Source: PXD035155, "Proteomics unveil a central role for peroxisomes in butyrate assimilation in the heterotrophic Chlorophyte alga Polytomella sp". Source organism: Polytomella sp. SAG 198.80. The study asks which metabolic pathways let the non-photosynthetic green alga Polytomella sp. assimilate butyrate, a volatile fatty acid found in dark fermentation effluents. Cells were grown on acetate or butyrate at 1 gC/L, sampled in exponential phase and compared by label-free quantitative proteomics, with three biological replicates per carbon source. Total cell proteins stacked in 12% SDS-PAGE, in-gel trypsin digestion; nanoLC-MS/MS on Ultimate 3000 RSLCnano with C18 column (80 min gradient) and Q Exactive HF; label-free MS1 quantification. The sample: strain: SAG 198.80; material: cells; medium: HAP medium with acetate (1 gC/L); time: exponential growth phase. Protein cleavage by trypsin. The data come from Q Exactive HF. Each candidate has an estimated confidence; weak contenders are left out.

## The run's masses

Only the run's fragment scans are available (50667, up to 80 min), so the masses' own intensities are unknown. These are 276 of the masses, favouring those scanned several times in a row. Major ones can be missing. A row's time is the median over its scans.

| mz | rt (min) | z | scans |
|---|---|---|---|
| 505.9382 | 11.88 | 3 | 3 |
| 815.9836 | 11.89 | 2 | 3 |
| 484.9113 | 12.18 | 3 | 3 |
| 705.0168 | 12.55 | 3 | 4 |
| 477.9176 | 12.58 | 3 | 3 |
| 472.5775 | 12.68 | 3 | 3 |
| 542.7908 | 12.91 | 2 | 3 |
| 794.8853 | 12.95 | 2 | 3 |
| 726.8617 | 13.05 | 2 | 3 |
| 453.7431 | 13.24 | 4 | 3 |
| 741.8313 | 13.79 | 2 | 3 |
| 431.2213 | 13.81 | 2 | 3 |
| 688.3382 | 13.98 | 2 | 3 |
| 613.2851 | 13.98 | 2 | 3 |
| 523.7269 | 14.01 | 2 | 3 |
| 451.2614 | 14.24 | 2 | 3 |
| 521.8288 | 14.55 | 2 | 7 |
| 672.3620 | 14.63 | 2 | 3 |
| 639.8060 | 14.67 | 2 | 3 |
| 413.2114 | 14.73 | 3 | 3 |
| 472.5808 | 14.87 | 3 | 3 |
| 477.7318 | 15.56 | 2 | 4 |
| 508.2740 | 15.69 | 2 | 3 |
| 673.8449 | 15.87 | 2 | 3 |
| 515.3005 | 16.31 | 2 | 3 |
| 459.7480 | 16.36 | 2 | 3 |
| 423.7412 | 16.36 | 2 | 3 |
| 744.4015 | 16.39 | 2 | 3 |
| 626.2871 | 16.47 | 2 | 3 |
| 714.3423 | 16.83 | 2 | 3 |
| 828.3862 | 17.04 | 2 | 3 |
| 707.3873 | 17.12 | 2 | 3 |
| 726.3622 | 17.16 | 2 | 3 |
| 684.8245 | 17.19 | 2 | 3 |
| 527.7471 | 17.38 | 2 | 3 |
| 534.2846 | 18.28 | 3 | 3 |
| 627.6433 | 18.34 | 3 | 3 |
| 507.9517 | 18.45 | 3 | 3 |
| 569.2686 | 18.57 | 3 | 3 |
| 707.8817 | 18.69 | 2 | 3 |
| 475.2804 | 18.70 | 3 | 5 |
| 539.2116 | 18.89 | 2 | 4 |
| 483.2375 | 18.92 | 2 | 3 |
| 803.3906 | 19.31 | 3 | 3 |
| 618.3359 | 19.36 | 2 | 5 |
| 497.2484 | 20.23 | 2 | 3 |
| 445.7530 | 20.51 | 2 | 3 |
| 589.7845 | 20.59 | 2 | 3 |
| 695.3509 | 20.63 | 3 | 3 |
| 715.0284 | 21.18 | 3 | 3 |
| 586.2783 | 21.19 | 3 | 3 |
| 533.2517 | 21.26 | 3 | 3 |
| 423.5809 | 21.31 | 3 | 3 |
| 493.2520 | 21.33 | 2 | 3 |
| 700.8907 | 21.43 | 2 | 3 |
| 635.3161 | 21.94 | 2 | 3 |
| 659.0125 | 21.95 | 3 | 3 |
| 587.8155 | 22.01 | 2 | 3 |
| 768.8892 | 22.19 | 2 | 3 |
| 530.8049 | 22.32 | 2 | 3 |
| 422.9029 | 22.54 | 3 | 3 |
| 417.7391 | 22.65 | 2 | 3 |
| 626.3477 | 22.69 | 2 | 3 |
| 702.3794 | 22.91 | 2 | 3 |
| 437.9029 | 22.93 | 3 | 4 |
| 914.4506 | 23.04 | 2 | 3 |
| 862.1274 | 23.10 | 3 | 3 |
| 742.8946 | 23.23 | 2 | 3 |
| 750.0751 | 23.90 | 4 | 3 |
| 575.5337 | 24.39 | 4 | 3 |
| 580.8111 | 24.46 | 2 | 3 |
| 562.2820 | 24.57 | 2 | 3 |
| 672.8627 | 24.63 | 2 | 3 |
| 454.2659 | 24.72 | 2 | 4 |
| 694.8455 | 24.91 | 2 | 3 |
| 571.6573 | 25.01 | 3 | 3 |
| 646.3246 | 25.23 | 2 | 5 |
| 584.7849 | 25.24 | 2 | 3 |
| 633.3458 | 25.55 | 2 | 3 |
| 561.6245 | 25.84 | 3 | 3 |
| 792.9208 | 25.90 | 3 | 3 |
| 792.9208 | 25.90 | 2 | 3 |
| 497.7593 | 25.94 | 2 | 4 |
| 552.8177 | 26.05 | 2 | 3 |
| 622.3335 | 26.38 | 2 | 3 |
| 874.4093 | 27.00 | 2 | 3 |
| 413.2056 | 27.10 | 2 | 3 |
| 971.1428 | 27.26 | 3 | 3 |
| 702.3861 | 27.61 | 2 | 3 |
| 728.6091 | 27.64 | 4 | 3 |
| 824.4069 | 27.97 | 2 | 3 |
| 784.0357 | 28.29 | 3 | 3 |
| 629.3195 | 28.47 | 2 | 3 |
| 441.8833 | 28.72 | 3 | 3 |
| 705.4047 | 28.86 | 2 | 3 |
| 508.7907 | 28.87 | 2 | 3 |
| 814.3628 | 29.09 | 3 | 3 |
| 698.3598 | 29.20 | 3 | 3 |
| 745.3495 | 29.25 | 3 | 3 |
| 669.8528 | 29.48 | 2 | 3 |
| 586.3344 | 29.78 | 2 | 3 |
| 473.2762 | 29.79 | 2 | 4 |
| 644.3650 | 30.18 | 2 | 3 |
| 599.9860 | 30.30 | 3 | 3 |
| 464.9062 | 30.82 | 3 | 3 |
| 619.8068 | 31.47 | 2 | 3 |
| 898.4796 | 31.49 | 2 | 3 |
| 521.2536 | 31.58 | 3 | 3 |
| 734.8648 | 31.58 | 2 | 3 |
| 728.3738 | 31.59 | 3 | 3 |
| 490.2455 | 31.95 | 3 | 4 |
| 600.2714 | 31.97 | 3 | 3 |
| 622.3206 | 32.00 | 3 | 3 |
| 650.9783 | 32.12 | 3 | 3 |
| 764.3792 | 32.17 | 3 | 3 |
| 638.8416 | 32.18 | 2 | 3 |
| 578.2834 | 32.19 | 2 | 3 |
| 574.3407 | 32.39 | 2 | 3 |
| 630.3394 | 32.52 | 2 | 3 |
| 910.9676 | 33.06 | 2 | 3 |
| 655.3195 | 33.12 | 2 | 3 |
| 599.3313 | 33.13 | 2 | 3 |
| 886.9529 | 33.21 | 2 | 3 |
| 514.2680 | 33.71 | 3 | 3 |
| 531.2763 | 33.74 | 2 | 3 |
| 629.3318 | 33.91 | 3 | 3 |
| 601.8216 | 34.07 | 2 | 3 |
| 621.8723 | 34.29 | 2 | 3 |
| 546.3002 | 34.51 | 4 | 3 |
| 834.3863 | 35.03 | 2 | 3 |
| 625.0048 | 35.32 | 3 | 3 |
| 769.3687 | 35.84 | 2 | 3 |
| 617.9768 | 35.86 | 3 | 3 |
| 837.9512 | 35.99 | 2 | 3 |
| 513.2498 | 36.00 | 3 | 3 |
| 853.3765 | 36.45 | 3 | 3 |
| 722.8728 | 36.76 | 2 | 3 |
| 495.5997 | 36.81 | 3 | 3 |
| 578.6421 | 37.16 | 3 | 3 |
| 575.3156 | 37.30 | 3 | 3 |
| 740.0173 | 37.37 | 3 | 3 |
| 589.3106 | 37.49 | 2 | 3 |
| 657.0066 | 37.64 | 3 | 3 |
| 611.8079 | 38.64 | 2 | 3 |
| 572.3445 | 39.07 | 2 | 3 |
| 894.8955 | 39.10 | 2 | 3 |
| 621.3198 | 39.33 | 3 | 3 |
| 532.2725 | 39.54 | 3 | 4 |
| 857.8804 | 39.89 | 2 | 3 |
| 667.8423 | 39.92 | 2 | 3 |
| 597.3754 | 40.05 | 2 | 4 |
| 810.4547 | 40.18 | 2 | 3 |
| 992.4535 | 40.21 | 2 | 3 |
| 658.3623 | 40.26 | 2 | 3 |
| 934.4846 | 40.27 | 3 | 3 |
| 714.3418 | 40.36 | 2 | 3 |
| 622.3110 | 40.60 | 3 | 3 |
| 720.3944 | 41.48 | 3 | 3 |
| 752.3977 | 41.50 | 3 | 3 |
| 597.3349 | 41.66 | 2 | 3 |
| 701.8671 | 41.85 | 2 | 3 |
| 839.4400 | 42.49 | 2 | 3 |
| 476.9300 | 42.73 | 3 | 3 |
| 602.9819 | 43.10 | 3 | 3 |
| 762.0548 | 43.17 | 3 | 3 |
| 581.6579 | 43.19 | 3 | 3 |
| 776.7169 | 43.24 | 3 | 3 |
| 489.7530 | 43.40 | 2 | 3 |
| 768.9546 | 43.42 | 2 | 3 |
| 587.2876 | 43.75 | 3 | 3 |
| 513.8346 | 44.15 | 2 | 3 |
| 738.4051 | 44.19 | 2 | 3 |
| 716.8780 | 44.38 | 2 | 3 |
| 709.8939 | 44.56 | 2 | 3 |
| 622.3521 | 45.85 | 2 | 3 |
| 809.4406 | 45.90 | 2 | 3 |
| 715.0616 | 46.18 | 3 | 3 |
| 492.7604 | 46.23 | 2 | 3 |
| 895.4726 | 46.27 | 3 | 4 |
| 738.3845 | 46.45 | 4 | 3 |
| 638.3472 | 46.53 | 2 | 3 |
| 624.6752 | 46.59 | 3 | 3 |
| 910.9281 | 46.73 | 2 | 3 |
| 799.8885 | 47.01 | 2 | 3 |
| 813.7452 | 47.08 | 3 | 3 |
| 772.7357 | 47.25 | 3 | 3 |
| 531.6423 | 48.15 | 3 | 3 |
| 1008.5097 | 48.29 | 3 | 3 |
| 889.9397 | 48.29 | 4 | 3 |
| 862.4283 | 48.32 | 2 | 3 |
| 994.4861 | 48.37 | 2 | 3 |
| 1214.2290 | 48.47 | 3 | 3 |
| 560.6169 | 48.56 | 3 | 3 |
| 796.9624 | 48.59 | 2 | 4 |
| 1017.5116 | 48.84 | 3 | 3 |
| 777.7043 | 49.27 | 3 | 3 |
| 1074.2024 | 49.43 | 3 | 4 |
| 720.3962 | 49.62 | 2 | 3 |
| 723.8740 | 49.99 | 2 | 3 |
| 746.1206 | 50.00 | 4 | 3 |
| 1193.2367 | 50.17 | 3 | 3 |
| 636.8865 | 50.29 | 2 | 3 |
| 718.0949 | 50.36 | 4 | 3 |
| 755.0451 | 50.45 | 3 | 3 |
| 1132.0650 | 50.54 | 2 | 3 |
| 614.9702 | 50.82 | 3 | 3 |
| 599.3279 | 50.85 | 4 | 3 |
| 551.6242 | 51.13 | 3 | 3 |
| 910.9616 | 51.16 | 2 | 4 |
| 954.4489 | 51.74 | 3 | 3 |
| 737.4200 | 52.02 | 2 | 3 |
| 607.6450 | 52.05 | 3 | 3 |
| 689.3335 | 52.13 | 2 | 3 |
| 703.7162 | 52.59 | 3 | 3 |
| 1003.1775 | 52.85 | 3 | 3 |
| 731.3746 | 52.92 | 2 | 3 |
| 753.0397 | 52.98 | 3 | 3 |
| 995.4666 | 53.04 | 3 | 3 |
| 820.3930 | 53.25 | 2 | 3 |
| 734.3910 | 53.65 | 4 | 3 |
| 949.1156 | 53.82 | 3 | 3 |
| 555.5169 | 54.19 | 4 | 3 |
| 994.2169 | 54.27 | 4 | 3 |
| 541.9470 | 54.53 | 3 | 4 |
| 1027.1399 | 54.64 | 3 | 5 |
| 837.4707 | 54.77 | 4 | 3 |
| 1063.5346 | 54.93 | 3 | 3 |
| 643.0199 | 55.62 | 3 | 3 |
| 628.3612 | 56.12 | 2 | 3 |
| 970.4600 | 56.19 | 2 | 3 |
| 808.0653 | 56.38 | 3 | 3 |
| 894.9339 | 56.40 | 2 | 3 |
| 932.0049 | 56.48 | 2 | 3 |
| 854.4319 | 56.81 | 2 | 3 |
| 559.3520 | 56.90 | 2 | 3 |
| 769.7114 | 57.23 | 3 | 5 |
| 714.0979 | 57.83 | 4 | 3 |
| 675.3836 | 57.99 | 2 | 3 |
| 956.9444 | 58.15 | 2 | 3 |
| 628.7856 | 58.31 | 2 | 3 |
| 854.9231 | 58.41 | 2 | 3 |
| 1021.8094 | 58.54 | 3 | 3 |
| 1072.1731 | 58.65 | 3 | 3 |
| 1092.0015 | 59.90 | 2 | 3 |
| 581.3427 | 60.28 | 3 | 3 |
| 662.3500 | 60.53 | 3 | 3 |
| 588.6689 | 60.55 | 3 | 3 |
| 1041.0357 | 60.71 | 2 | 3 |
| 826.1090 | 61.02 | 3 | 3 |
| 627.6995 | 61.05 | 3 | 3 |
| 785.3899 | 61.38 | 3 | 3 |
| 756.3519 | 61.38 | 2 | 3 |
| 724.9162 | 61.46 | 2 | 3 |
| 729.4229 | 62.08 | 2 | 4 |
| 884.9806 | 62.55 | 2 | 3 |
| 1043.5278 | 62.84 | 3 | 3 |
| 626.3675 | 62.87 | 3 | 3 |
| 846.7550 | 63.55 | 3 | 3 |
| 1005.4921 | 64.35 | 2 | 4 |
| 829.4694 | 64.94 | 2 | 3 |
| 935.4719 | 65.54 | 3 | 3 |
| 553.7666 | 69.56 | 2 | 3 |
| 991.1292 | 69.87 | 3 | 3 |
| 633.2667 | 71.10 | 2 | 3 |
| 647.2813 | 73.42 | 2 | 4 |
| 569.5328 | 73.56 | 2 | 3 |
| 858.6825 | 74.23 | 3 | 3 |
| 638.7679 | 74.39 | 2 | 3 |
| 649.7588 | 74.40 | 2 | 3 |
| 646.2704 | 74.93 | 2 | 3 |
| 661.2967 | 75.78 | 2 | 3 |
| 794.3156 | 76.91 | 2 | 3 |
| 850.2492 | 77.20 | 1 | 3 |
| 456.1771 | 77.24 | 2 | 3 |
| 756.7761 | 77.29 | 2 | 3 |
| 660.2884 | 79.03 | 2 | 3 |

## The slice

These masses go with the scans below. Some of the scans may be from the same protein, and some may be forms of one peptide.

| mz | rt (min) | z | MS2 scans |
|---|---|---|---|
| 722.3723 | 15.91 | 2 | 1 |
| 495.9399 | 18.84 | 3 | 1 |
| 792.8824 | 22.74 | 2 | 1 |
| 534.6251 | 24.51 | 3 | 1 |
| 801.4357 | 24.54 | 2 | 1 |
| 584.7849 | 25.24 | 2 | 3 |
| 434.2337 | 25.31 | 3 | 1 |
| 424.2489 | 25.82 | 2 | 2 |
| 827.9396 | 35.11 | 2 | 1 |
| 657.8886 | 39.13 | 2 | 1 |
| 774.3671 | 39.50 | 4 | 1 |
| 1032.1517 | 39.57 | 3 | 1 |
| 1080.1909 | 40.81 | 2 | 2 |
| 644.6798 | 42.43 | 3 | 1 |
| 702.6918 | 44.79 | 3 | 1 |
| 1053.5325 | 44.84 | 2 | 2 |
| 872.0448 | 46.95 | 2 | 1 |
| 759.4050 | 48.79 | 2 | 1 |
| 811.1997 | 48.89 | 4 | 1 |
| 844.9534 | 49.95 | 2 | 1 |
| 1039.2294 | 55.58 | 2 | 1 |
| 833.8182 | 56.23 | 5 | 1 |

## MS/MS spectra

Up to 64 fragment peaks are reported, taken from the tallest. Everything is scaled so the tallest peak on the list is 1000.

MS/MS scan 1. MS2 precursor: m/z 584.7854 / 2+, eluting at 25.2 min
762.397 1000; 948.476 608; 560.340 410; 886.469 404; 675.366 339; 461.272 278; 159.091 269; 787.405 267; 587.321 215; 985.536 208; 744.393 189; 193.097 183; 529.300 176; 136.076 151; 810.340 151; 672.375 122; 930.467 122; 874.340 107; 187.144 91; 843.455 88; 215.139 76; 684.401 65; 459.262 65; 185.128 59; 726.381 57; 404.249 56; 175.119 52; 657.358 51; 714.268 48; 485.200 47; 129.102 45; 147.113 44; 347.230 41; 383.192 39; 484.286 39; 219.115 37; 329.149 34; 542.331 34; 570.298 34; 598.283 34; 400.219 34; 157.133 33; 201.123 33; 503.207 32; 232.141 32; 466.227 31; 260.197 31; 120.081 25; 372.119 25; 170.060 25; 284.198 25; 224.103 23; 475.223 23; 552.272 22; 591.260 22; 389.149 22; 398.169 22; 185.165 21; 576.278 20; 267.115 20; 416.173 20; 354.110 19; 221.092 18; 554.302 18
Annotated peaks: y1 +K at 147.113, y2 +I at 260.197, y3 +S at 347.230, y4 +G at 404.249, y5 +G at 461.272, y6 +V at 560.340, y7 +D at 675.366, y8 +S at 762.397, y9 +W at 948.476, b2 +GY at 221.092, y1-H2O at 129.102, y6-H2O at 542.331, y7-H2O at 657.358, y8-H2O at 744.393, y9-H2O at 930.467, y9-NH3^2 at 466.227, a2 at 193.097, int(SI) at 201.123, imm. Y at 136.076, imm. W at 159.091
Leading candidate: GYWSDVGGSIK
Confidence in the match: secure

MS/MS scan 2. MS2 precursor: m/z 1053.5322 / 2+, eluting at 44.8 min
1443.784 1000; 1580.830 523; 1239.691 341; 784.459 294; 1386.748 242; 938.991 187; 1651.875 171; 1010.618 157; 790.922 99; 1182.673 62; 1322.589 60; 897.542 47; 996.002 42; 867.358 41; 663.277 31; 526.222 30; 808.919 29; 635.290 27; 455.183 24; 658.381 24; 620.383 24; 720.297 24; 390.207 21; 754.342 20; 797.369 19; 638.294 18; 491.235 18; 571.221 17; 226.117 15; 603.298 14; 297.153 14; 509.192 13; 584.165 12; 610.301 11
Annotated peaks: y4 at 390.207, y8 at 784.459, y9 +I at 897.542, y10 +I at 1010.618, y12 +GD at 1182.673, y13 +G at 1239.691, y14 +F at 1386.748, y15 +G at 1443.784, y16 +H at 1580.830, y16^2 at 790.922, y17 +A at 1651.875, y19^2 +PQ at 938.991, y20^2 +N at 996.002, b4 at 455.183, b5 +A at 526.222, b6 +H at 663.277, b7 +G at 720.297, b8 +F at 867.358, b13 at 1322.589, b5-NH3 at 509.192, int(PQ) at 226.117, int(PQA) at 297.153, int(PQAHGF) at 638.294
Leading candidate: DNPQAHGFGGDIIPLAIASGR
Confidence in the match: secure

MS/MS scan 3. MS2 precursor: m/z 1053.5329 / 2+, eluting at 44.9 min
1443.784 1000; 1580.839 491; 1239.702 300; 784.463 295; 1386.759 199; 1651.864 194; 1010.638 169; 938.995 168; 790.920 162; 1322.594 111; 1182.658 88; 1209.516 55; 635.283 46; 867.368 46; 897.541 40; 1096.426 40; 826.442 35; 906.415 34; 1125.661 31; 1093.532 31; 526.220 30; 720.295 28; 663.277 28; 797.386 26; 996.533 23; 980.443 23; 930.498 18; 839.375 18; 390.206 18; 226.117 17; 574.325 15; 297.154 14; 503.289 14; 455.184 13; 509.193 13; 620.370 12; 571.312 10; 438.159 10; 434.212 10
Same precursor as scan 2 and at about the same time. The peaks in common include that scan's y12, y13, y14, y15, y16, y16^2, y17 and y19^2.
Annotated peaks: y4 at 390.206, y5 +I at 503.289, y6 +A at 574.325, y8 +PL at 784.463, y9 +I at 897.541, y10 +I at 1010.638, y11 +D at 1125.661, y12 +G at 1182.658, y13 +G at 1239.702, y14 +F at 1386.759, y15 +G at 1443.784, y16 +H at 1580.839, y16^2 at 790.920, y17 +A at 1651.864, y17^2 at 826.442, y19^2 +PQ at 938.995, b4 at 455.184, b5 +A at 526.220, b6 +H at 663.277, b7 +G at 720.295, b8 +F at 867.368, b11 +GGD at 1096.426, b12 +I at 1209.516, b13 +I at 1322.594, b4-NH3 at 438.159, b5-NH3 at 509.193, a6 at 635.283, a8 at 839.375, int(PQ) at 226.117, int(PQA) at 297.154, int(PQAH) at 434.212
Leading candidate: DNPQAHGFGGDIIPLAIASGR
Confidence in the match: secure

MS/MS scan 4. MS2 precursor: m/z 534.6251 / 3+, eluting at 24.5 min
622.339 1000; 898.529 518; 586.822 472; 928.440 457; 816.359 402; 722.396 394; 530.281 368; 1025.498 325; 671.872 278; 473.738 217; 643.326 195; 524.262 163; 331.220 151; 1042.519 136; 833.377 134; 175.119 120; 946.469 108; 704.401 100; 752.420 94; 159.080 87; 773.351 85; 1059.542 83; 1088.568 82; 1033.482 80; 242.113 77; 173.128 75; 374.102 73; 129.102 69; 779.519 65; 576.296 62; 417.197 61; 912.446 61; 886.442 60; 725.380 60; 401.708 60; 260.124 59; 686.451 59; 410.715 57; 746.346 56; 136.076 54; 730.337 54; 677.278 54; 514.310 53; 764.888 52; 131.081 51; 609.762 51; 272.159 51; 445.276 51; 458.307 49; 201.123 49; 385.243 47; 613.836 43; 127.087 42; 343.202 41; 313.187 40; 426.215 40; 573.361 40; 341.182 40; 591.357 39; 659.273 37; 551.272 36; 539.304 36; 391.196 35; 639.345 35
Annotated peaks: y1 +R at 175.119, y2 +R at 331.220, y8 at 833.377, y8^2 at 417.197, y9 +L at 946.469, y9^2 at 473.738, y10 +I at 1059.542, y10^2 at 530.281, y11^2 +I at 586.822, y12^2 +A at 622.339, y13^2 +V at 671.872, y14^2 +T at 722.396, b3 +SAT at 260.124, y8-NH3 at 816.359, y10-NH3 at 1042.519, b3-H2O at 242.113, b4-H2O at 341.182, a2 at 131.081, int(TV-CO) at 173.128, int(TV) at 201.123, int(ATV) at 272.159, int(TVAI) at 385.243
Leading candidate: SATVAIILGGGESDRR
Confidence in the match: secure

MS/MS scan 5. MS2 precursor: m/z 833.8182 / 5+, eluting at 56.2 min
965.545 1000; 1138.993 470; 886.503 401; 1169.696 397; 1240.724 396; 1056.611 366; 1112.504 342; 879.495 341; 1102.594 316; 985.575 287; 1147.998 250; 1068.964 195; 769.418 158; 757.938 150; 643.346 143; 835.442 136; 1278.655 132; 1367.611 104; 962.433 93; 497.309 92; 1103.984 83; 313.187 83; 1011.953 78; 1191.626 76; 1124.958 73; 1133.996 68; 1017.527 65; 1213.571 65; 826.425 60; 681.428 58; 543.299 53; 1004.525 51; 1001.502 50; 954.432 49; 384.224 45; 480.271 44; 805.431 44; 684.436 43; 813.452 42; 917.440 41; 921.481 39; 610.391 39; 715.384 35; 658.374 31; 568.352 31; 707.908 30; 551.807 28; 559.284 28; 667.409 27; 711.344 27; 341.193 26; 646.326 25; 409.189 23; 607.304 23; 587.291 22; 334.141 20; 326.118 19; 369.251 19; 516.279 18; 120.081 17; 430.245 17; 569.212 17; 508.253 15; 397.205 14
Annotated peaks: y4 at 430.245, y5 +E at 559.284, y7 +PL at 769.418, y9 +PV at 965.545, y10 +H at 1102.594, y10^2 at 551.807, y14^2 at 757.938, y17^2 +SGV at 879.495, y21^3 at 715.384, b3 +ADF at 334.141, b6 +AQL at 646.326, b18^2 at 1068.964, b19^2 +S at 1112.504, b20^2 +A at 1147.998, y10-NH3^2 at 543.299, b19-NH3^2 at 1103.984, b20-H2O^2 at 1138.993, b25-H2O^2 at 1367.611, imm. F at 120.081
Leading candidate: ADFAQLVM[+15.9949]DYNRHESEVDSALSGVTVVLHPVPLESAPR
Confidence in the match: probable
Apparently also in the isolation window: IAQLALAVPVAEFVPK, 2+, precursor 833.50. Ions: b3 at 313.187, b5 at 497.309, b6 at 610.391, b7 at 681.428, y8 at 886.503, y9 at 985.575, y10 at 1056.611, y11 at 1169.696, y12 at 1240.724

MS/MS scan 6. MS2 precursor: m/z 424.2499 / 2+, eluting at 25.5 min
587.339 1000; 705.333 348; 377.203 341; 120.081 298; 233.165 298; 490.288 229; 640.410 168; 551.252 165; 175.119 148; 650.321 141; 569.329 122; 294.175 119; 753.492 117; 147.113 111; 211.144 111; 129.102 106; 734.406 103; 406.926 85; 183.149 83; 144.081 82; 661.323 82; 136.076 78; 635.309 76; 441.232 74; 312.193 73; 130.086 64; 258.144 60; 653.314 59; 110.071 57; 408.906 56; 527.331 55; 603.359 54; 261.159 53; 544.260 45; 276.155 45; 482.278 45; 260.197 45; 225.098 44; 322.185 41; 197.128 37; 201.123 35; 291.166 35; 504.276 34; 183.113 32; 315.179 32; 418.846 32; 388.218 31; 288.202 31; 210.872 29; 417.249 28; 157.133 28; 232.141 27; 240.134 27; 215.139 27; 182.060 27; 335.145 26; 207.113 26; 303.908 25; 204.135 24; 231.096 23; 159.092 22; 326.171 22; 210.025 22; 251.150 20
Annotated peaks: y1 +K at 147.113, y2 +E at 276.155, y3 +T at 377.203, y4 +L at 490.288, y5 +P at 587.339, y5^2 at 294.175, y6 +F at 734.406, b2 +LF at 261.159, y1-H2O at 129.102, y1-NH3 at 130.086, y2-H2O at 258.144, y5-H2O at 569.329, a2 at 233.165, int(PL-CO) at 183.149, int(LT-H2O) at 197.128, int(PL) at 211.144, int(LT) at 215.139, int(TE) at 231.096, int(PLT) at 312.193, int(PLTE) at 441.232, imm. F at 120.081
Leading candidate: LFPLTEK
Confidence in the match: secure

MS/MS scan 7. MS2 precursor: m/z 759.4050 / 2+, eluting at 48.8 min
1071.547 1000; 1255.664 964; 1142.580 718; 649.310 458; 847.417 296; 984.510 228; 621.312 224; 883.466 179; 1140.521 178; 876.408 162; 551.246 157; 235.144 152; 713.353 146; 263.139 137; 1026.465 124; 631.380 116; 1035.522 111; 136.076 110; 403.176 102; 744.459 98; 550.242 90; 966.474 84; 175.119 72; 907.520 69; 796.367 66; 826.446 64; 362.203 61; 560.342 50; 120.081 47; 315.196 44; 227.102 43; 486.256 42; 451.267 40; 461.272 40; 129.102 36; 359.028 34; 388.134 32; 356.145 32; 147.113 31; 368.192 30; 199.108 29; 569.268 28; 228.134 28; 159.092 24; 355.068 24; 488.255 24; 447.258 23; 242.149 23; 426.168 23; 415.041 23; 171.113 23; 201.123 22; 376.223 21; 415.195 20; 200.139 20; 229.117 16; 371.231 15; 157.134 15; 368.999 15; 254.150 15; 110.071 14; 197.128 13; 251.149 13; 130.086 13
Annotated peaks: y1 +R at 175.119, y5 at 713.353, y6 +I at 826.446, y7 +G at 883.466, y8 +T at 984.510, y9 +S at 1071.547, y10 +A at 1142.580, y11 +L at 1255.664, b2 +YV at 263.139, b3 +L at 376.223, b4 +A at 447.258, a2 at 235.144, int(GI) at 171.113, int(VLAS) at 371.231, imm. F at 120.081, imm. Y at 136.076
Leading candidate: YVLASTGIYLFDR
Confidence in the match: secure

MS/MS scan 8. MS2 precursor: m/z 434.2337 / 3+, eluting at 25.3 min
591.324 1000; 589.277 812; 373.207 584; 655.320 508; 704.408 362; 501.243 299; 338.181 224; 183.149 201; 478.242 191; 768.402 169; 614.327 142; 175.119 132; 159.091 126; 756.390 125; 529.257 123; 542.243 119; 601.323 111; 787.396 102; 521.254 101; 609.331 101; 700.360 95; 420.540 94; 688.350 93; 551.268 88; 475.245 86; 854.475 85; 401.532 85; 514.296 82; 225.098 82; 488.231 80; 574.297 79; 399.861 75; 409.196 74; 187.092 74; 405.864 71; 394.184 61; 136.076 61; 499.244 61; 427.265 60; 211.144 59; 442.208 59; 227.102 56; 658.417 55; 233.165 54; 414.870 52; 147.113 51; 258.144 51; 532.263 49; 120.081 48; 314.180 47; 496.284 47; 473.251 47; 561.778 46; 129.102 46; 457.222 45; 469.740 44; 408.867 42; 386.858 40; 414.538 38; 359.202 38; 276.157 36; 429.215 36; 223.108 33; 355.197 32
Annotated peaks: y1 +K at 147.113, y2 +E at 276.157, y3 +P at 373.207, y4 +D at 488.231, y5 +L at 601.323, y6 +W at 787.396, b3 +KGQ at 314.180, b4 +L at 427.265, b5 +S at 514.296, y1-H2O at 129.102, y2-H2O at 258.144, y3-H2O at 355.197, b5-H2O at 496.284, imm. W at 159.091
Leading candidate: KGQLSWLDPEK
Confidence in the match: secure

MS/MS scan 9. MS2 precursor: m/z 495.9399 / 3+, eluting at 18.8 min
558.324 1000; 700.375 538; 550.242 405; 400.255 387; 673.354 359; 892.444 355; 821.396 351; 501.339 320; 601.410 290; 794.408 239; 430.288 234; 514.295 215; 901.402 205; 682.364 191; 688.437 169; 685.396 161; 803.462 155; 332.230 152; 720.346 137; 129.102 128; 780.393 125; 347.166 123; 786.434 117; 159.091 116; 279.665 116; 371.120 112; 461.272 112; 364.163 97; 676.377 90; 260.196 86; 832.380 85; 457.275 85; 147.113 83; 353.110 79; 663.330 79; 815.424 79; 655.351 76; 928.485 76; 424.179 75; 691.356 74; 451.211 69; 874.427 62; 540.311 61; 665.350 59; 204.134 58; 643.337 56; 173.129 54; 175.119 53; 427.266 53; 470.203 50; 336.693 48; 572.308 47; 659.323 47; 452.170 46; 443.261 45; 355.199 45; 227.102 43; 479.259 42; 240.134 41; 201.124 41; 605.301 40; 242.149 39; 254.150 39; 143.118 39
Against scan 8, the neutral mass is about 185.12 Da heavier. Recurring here: scan 8's b4, b5 and y1. Shifted by that mass: that scan's y2 to 461.272 (y4 here), y3 to 558.324 (y5 here), y4 to 673.354 (y6 here), y5 to 786.434 (y7 here).
Annotated peaks: y1 +K at 147.113, y2 +G at 204.134, y3 +K at 332.230, y4 +E at 461.272, y5 +P at 558.324, y5^2 at 279.665, y6 +D at 673.354, y7 +L at 786.434, b4 at 427.266, b5 +S at 514.295, b6 +W at 700.375, b8 +LD at 928.485, y1-H2O at 129.102, y4-H2O at 443.261, y5-H2O at 540.311, b6-H2O at 682.364, int(PEK) at 355.199, imm. W at 159.091
Leading candidate: KGQLSWLDPEKGK
Confidence in the match: secure

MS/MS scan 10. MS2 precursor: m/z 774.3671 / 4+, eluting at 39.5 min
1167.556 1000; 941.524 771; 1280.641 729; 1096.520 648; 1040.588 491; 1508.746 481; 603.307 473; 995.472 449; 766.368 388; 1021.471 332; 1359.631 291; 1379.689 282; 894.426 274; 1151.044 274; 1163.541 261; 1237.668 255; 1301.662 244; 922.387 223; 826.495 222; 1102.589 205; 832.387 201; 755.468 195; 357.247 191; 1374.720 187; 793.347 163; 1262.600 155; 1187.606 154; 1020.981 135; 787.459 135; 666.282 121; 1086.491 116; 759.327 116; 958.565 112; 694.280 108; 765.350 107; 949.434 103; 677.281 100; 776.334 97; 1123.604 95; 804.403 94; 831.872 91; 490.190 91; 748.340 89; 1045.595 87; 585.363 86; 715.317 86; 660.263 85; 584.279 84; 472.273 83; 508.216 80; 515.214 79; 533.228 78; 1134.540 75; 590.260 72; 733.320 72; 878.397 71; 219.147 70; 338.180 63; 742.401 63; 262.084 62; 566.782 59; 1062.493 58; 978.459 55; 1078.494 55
Annotated peaks: y5 at 603.307, y6 +Y at 766.368, y7 +Q at 894.426, y8 +T at 995.472, y9 +T at 1096.520, y10 +A at 1167.556, y10^2 at 584.279, y11 +L at 1280.641, y13 +EV at 1508.746, y14^2 +V at 804.403, y19^2 at 1020.981, y21^2 +PY at 1151.044, b5-H2O at 533.228, b7-H2O at 677.281, int(PYGGD) at 490.190
Leading candidate: TYTNAGSVPYGGDGFVEVLATTQYPHGHR
Confidence in the match: probable
Apparently also in the isolation window: FVNM[+15.9949]VDAGIIDPLK, 2+, precursor 774.41. Ions: y3 at 357.247, y4 at 472.273, b4 at 508.216, b7 at 793.347, y8 at 826.495, y9 at 941.524, y10 at 1040.588, y12 at 1301.662

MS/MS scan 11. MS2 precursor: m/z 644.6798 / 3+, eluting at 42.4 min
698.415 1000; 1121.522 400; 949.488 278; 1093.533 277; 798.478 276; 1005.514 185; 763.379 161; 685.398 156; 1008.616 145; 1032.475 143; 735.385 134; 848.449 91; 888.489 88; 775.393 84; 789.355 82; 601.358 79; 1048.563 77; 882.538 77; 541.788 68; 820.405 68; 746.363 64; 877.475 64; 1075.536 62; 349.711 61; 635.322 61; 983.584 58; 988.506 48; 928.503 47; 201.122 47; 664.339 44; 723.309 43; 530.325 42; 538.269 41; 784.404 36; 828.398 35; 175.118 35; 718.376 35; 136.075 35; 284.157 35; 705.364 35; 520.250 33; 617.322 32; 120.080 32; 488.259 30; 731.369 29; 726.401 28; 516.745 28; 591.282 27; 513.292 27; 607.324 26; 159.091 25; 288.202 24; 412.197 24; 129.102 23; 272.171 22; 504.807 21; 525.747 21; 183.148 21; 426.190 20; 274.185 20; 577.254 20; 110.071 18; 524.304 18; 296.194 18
Annotated peaks: y1 +R at 175.118, y2 +L at 288.202, y4 +LE at 530.325, y5 +A at 601.358, y6 +P at 698.415, y6^2 at 349.711, y8 +AL at 882.538, y9 +T at 983.584, b4 at 488.259, b5 +F at 635.322, b6 +Q at 763.379, b7 +G at 820.405, b9^2 +ET at 525.747, b10 +A at 1121.522, y4-NH3 at 513.292, b5-H2O at 617.322, b6-NH3 at 746.363, b9-H2O at 1032.475, b9-H2O^2 at 516.745, a6 at 735.385, a10 at 1093.533, int(PFFQ) at 520.250, int(PALEL) at 524.304, imm. F at 120.080
Leading candidate: SRPFFQGETALPALELR
Confidence in the match: secure

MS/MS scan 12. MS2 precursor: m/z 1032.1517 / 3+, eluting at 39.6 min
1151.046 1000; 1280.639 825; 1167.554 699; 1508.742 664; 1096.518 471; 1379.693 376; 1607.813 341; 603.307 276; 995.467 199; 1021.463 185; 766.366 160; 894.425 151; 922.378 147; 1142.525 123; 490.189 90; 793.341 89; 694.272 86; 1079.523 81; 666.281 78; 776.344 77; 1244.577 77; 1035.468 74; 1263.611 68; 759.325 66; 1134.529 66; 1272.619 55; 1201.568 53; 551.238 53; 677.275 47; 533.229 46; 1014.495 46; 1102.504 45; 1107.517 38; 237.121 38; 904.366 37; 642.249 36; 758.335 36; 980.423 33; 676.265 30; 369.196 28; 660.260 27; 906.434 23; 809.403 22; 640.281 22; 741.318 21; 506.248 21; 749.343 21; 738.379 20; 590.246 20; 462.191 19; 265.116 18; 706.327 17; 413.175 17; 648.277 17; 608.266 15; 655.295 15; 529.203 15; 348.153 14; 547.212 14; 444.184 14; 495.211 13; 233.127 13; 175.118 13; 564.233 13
Same neutral mass as scan 10, in a different charge state and at about the same time. Recurring here: that scan's y6, y7, y8, y9, y10, y11, y13 and y21^2.
Annotated peaks: y1 +R at 175.118, y3 +GH at 369.196, y4 +H at 506.248, y5 +P at 603.307, y6 +Y at 766.366, y7 +Q at 894.425, y8 +T at 995.467, y9 +T at 1096.518, y10 +A at 1167.554, y11 +L at 1280.639, y12 +V at 1379.693, y13 +E at 1508.742, y14 +V at 1607.813, y21^2 at 1151.046, y24^2 +GSV at 1272.619, b2 +TY at 265.116, b5 +TNA at 551.238, b6 +G at 608.266, y6-NH3 at 749.343, y11-NH3 at 1263.611, y21-NH3^2 at 1142.525, b3-H2O at 348.153, b4-H2O at 462.191, b5-H2O at 533.229, b6-H2O at 590.246, b7-H2O at 677.275, b8-H2O at 776.344, a2 at 237.121, int(PYGGD) at 490.189, int(PYGGDG) at 547.212
Leading candidate: TYTNAGSVPYGGDGFVEVLATTQYPHGHR
Confidence in the match: secure

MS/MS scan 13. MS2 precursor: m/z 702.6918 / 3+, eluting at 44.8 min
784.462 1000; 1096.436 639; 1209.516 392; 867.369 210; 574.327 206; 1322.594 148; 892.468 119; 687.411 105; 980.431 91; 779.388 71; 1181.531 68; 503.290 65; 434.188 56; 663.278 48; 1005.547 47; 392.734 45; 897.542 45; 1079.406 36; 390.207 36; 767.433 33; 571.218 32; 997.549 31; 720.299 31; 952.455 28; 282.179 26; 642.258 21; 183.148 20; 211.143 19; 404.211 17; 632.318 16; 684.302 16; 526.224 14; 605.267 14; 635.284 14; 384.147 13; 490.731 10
The same neutral mass as scan 3, in a different charge state and at about the same time. Recurring here: scan 3's b11, b12, b13, y4, y5, y6, y8 and y9.
Annotated peaks: y4 at 390.207, y5 +I at 503.290, y6 +A at 574.327, y7 +L at 687.411, y8 +P at 784.462, y8^2 at 392.734, y9 +I at 897.542, b5 at 526.224, b6 +H at 663.278, b7 +G at 720.299, b8 +F at 867.369, b8^2 at 434.188, b11 +GGD at 1096.436, b12 +I at 1209.516, b12^2 at 605.267, b13 +I at 1322.594, y8-NH3 at 767.433, b11-NH3 at 1079.406, a6 at 635.284, a12 at 1181.531, int(IP-CO) at 183.148, int(IP) at 211.143, int(PLA) at 282.179
Leading candidate: DNPQAHGFGGDIIPLAIASGR
Confidence in the match: secure

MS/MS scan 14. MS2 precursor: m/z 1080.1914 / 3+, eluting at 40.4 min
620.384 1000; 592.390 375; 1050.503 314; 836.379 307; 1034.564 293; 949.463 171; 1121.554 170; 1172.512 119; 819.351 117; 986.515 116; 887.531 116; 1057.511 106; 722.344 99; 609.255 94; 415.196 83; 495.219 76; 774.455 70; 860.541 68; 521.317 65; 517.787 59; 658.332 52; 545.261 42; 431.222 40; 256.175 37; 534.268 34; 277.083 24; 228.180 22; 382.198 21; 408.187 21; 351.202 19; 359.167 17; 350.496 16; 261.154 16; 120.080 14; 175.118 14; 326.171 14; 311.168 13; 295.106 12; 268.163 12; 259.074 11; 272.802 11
Annotated peaks: none
Leading candidate: unassigned

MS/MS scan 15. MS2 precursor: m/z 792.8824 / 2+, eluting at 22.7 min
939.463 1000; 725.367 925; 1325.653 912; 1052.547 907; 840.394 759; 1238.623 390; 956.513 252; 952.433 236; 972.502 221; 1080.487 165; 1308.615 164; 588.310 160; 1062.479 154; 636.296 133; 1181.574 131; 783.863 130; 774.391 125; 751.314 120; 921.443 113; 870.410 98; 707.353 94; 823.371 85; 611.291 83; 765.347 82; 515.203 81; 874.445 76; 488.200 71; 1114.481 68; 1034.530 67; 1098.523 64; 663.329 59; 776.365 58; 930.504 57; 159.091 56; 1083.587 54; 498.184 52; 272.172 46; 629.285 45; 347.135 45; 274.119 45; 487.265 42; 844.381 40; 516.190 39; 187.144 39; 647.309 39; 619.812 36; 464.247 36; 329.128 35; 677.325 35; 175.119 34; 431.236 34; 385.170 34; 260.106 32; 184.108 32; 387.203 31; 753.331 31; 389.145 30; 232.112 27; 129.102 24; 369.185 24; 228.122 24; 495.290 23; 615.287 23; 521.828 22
Annotated peaks: y1 +R at 175.119, y2 +P at 272.172, y4 +TN at 487.265, y5 +T at 588.310, y6 +H at 725.367, y7 +D at 840.394, y8 +V at 939.463, y9 +L at 1052.547, y10 +W at 1238.623, y10^2 at 619.812, y11 +S at 1325.653, y11^2 at 663.329, b2 +QM at 260.106, b3 +S at 347.135, y3-NH3 at 369.185, y6-H2O at 707.353, y7-NH3 at 823.371, y8-H2O at 921.443, y9-H2O at 1034.530, y11-NH3 at 1308.615, b3-H2O at 329.128, b4-H2O at 515.203, b4-NH3 at 516.190, b9-H2O at 1080.487, a2 at 232.112, parent-H2O^2 at 783.863, int(SW) at 274.119, int(SWL) at 387.203, imm. W at 159.091
Leading candidate: QMSWLVDHTTNPR
Confidence in the match: secure

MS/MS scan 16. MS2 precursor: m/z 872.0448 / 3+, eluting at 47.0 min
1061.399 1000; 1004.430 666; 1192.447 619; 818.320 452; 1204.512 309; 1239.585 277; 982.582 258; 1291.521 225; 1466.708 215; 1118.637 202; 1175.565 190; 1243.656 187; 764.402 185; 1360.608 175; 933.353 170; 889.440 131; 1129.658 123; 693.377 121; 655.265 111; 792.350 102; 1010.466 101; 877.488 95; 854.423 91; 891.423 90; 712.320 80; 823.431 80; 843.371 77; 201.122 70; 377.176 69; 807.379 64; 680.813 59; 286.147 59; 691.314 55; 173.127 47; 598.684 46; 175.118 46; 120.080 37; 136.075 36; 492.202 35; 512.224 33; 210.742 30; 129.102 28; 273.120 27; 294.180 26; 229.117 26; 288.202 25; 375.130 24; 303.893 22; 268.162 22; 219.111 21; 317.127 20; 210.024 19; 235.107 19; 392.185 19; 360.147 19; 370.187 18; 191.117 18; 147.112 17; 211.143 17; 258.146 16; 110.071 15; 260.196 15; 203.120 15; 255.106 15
Annotated peaks: y1 +R at 175.118, y3 +SD at 377.176, y4 +D at 492.202, y5 +Y at 655.265, y6 +Y at 818.320, y7 +D at 933.353, y10 +MGA at 1192.447, y11 +V at 1291.521, b2 +AF at 219.111, y2-NH3 at 273.120, y3-NH3 at 360.147, b12-H2O at 1204.512, a2 at 191.117, int(VE-CO) at 201.122, int(VE) at 229.117, int(IGS) at 258.146, int(GC[+57.0215]V) at 317.127, int(MGAD) at 375.130, imm. F at 120.080, imm. Y at 136.075
Leading candidate: AFIGSGC[+57.0215]VVEDSVVMGADYYDSDR with an M+2 precursor
Confidence in the match: probable

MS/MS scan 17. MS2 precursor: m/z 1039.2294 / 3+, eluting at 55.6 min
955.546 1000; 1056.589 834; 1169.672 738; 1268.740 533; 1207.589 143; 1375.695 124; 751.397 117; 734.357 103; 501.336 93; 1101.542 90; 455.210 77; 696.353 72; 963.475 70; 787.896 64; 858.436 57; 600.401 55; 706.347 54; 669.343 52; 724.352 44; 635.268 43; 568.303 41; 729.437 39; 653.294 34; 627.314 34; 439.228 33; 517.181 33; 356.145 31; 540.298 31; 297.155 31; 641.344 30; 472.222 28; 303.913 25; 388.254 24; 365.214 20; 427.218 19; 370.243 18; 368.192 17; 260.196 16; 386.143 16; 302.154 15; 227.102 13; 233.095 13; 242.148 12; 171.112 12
Annotated peaks: y2 +LK at 260.196, y3 +Q at 388.254, y4 +L at 501.336, y5 +V at 600.401, y8 +PEE at 955.546, y9 +T at 1056.589, y10 +L at 1169.672, y11 +V at 1268.740, b2 +GI at 171.112, b3 +M at 302.154, b6 +TSY at 653.294, b11 at 1207.589, b13 +PA at 1375.695, b15^2 +QA at 787.896, y3-H2O at 370.243, b5-H2O at 472.222, b7-H2O at 734.357, int(PE) at 227.102, int(MT) at 233.095, int(LQ) at 242.148, int(PAQ) at 297.155, int(PEE) at 356.145, int(PAQA) at 368.192, int(PAQAA) at 439.228, int(PEEV) at 455.210, int(PEEVLQ) at 696.353
Leading candidate: GIMTSYVEKPTPAQAASLVLTPEEVLQLK with an M+2 precursor
Confidence in the match: secure

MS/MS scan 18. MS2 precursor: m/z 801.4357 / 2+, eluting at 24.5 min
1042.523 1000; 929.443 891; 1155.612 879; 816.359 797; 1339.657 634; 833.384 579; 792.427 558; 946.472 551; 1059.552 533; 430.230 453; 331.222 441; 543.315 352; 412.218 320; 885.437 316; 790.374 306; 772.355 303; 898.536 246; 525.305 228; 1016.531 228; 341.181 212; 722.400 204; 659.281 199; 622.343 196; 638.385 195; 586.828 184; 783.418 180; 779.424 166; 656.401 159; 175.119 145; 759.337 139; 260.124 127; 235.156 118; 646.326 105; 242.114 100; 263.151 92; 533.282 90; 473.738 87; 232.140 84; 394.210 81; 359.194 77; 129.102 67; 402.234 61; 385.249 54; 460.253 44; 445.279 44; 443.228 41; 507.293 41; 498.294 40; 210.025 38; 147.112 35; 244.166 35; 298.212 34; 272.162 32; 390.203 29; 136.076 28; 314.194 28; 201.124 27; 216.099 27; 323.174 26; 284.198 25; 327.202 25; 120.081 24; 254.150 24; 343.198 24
The same neutral mass as scan 4, in a different charge state and at about the same time. Shared peaks include scan 4's y2, y8, y9, y9^2, y10, y11^2, y12^2 and y14^2.
Annotated peaks: y1 +R at 175.119, y2 +R at 331.222, y4 +SD at 533.282, y8 at 833.384, y9 +L at 946.472, y9^2 at 473.738, y10 +I at 1059.552, y11^2 +I at 586.828, y12^2 +A at 622.343, y14^2 +TV at 722.400, b3 +SAT at 260.124, b4 +V at 359.194, b5 +A at 430.230, b6 +I at 543.315, b7 +I at 656.401, y2-NH3 at 314.194, y7-NH3 at 759.337, y8-NH3 at 816.359, y9-NH3 at 929.443, y10-NH3 at 1042.523, y11-NH3 at 1155.612, b3-H2O at 242.114, b4-H2O at 341.181, b5-H2O at 412.218, b6-H2O at 525.305, b7-H2O at 638.385, a5 at 402.234, parent-H2O^2 at 792.427, int(TV) at 201.124, int(ATV-H2O) at 254.150, int(ATV) at 272.162, int(VAI) at 284.198, int(AII) at 298.212, int(ATVA) at 343.198
Leading candidate: SATVAIILGGGESDRR
Confidence in the match: secure

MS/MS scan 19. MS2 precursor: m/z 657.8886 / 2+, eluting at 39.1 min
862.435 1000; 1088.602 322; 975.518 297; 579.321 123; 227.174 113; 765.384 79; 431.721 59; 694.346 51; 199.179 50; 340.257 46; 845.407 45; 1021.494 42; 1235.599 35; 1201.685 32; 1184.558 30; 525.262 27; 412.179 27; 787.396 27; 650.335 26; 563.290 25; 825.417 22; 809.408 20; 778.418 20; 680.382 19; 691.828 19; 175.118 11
Annotated peaks: y1 +R at 175.118, y4 +QIY at 579.321, y5 +D at 694.346, y6 +A at 765.384, y7 +P at 862.435, y7^2 at 431.721, y8 +L at 975.518, y9 +I at 1088.602, y10 +L at 1201.685, b2 +IL at 227.174, b3 +I at 340.257, y7-NH3 at 845.407, a2 at 199.179, int(PADQ) at 412.179, int(PADQI) at 525.262
Leading candidate: ILILPADQIYR
Confidence in the match: secure

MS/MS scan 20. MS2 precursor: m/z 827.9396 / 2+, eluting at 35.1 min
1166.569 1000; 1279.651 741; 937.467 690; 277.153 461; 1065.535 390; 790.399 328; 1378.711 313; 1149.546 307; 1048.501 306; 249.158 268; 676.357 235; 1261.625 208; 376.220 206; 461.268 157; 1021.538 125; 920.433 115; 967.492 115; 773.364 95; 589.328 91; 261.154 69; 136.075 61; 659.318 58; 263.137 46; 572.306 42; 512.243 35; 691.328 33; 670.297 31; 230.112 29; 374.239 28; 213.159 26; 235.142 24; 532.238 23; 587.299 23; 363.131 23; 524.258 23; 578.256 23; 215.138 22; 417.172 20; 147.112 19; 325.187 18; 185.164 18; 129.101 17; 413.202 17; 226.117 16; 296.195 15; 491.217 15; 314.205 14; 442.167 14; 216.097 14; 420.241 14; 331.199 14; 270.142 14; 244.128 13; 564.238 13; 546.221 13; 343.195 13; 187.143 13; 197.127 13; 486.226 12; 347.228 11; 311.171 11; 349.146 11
Annotated peaks: y1 +K at 147.112, y2 +N at 261.154, y3 +L at 374.239, y4 +S at 461.268, y5 +Q at 589.328, y6 +S at 676.357, y7 +N at 790.399, y8 +F at 937.467, y10 +TQ at 1166.569, y11 +L at 1279.651, y12 +V at 1378.711, b2 +IY at 277.153, b3 +V at 376.220, y1-H2O at 129.101, y2-NH3 at 244.128, y8-NH3 at 920.433, y9-NH3 at 1048.501, y9-H2O^2 at 524.258, y10-NH3 at 1149.546, a2 at 249.158, int(VL-CO) at 185.164, int(LT-CO) at 187.143, int(LT-H2O) at 197.127, int(VL) at 213.159, int(LT) at 215.138, int(SQ) at 216.097, int(TQ) at 230.112, int(YV-CO) at 235.142, int(YV) at 263.137, int(VLT-H2O) at 296.195, int(VLT) at 314.205, int(LTQ-H2O) at 325.187, int(LTQ) at 343.195, int(FNS) at 349.146, int(NSQS) at 417.172, imm. Y at 136.075
Leading candidate: IYVLTQFNSQSLNK
Confidence in the match: secure

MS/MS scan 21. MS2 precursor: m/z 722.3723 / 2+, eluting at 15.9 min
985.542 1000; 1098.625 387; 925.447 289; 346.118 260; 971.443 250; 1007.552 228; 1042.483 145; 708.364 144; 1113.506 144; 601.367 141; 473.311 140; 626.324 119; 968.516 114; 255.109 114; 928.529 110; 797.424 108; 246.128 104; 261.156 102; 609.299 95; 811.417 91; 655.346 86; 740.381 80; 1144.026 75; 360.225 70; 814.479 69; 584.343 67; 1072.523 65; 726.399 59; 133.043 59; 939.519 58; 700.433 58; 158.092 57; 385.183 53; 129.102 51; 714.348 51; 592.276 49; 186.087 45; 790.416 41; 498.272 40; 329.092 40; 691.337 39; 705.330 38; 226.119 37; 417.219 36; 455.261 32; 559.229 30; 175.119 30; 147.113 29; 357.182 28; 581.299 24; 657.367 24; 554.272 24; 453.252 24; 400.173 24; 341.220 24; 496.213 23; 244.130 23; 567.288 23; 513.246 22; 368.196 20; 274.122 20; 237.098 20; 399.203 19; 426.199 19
Annotated peaks: y1 +K at 147.113, y2 +N at 261.156, y3 +V at 360.225, y4 +L at 473.311, y5 +Q at 601.367, y6 +V at 700.433, y7 +N at 814.479, y8 +N at 928.529, y9 +G at 985.542, y10 +I at 1098.625, b2 +NA at 186.087, b3 +C[+57.0215] at 346.118, b9 at 971.443, y1-H2O at 129.102, y2-NH3 at 244.130, y5-NH3 at 584.343, y9-NH3 at 968.516, b3-NH3 at 329.092, a2 at 158.092, int(C[+57.0215]I-CO) at 246.128, int(C[+57.0215]I) at 274.122, int(VQL) at 341.220, int(GNNV) at 385.183, int(NVQL) at 455.261, imm. C(cam) at 133.043
Leading candidate: NAC[+57.0215]IGNNVQLVNK
Confidence in the match: secure

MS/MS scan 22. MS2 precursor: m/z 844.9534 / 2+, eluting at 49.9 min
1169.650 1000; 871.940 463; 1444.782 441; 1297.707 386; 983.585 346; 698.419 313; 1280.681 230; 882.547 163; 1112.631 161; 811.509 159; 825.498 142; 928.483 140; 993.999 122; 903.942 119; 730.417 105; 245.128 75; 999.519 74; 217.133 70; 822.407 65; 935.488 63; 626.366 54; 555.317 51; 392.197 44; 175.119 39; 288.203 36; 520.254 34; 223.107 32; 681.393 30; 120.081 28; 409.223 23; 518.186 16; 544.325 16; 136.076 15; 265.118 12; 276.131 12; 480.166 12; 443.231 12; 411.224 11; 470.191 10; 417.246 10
Compared with scan 11, the neutral mass is about 243.13 Da lighter. Recurring here: scan 11's y1, y2, y6, y8 and y9. Shifted by that mass: that scan's b4 to 245.128 (b2 here), b5 to 392.197 (b3 here), b6 to 520.254 (b4 here).
Annotated peaks: y1 +R at 175.119, y2 +L at 288.203, y3 +E at 417.246, y6 +PAL at 698.419, y7 +L at 811.509, y8 +A at 882.547, y9 +T at 983.585, y10 +E at 1112.631, y11 +G at 1169.650, y12 +Q at 1297.707, y13 +F at 1444.782, b2 +PF at 245.128, b3 +F at 392.197, b4 +Q at 520.254, y6-NH3 at 681.393, y12-NH3 at 1280.681, a2 at 217.133, int(PALE) at 411.224, imm. F at 120.081
Leading candidate: PFFQGETALPALELR
Confidence in the match: secure

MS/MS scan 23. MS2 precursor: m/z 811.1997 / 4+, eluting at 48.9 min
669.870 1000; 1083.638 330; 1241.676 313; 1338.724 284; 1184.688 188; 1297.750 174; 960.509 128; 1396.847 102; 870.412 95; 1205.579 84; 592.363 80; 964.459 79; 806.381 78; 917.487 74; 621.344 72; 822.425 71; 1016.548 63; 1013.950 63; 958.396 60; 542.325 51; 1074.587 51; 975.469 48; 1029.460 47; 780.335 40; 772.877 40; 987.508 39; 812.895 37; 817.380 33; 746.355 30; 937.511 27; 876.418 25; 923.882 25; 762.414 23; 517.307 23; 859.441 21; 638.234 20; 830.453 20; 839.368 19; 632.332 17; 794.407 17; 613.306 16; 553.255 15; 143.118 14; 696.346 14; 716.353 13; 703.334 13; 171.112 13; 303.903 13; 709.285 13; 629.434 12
Annotated peaks: y5 at 629.434, y9 at 1083.638, y9^2 at 542.325, y10 +T at 1184.688, y12 +VL at 1396.847, b2 +GI at 171.112, a2 at 143.118
Leading candidate: GIMTSYVEKPTPAQAASLVLTPEEVLQLKK
Confidence in the match: uncertain

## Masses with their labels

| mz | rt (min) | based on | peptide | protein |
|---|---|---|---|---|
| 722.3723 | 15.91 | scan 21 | NAC[+57.0215]IGNNVQLVNK | glucose-1-phosphate adenylyltransferase (A0A6U0V060) |
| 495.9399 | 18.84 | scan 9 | KGQLSWLDPEKGK | glucose-1-phosphate adenylyltransferase (A0A6U0V060) |
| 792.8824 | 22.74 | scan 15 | QMSWLVDHTTNPR | glucose-1-phosphate adenylyltransferase (A0A6U0V060) |
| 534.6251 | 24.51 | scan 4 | SATVAIILGGGESDRR | glucose-1-phosphate adenylyltransferase (A0A6U0V060) |
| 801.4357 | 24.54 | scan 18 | SATVAIILGGGESDRR | glucose-1-phosphate adenylyltransferase (A0A6U0V060) |
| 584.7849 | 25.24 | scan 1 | GYWSDVGGSIK | glucose-1-phosphate adenylyltransferase (A0A6U0V060) |
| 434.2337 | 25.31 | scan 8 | KGQLSWLDPEK | glucose-1-phosphate adenylyltransferase (A0A6U0V060) |
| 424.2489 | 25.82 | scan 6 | LFPLTEK | glucose-1-phosphate adenylyltransferase (A0A6U0V060) |
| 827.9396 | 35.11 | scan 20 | IYVLTQFNSQSLNK | glucose-1-phosphate adenylyltransferase (A0A6U0V060) |
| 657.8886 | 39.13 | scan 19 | ILILPADQIYR | glucose-1-phosphate adenylyltransferase (A0A6U0V060) |
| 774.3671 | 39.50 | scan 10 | TYTNAGSVPYGGDGFVEVLATTQYPHGHR | glucose-1-phosphate adenylyltransferase (A0A6U0V060) |
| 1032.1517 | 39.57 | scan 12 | TYTNAGSVPYGGDGFVEVLATTQYPHGHR | glucose-1-phosphate adenylyltransferase (A0A6U0V060) |
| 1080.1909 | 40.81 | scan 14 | unassigned | - |
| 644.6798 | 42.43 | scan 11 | SRPFFQGETALPALELR | glucose-1-phosphate adenylyltransferase (A0A6U0V060) |
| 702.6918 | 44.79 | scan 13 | DNPQAHGFGGDIIPLAIASGR | glucose-1-phosphate adenylyltransferase (A0A6U0V060) |
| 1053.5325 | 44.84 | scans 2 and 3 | DNPQAHGFGGDIIPLAIASGR | glucose-1-phosphate adenylyltransferase (A0A6U0V060) |
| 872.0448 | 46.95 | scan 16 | AFIGSGC[+57.0215]VVEDSVVMGADYYDSDR with an M+2 precursor | glucose-1-phosphate adenylyltransferase (A0A6U0V060) |
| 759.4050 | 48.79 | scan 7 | YVLASTGIYLFDR | glucose-1-phosphate adenylyltransferase (A0A6U0V060) |
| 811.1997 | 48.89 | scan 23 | GIMTSYVEKPTPAQAASLVLTPEEVLQLKK (uncertain) | glucose-1-phosphate adenylyltransferase (A0A6U0V060), if the peptide is right |
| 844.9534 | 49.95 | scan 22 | PFFQGETALPALELR | glucose-1-phosphate adenylyltransferase (A0A6U0V060) |
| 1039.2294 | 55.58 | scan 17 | GIMTSYVEKPTPAQAASLVLTPEEVLQLK with an M+2 precursor | glucose-1-phosphate adenylyltransferase (A0A6U0V060) |
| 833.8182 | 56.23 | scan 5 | ADFAQLVM[+15.9949]DYNRHESEVDSALSGVTVVLHPVPLESAPR | glucose-1-phosphate adenylyltransferase (A0A6U0V060) |

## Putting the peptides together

- Scans 1, 2, 3, 4, 5, 6, 7, 8, 9, 10, 11, 12, 13, 15, 16, 17, 18, 19, 20, 21 and 22: 17 peptides of glucose-1-phosphate adenylyltransferase (PPAR00522_LOCUS6179, A0A6U0V060, Polytomella parva). These scans cover residues 82-104, 134-147, 152-180, 191-203, 210-258, 268-296, 301-326, 335-355, 364-374, 398-414, 443-466 and 498-510 of its 545 residues. Scan 23 may belong here too.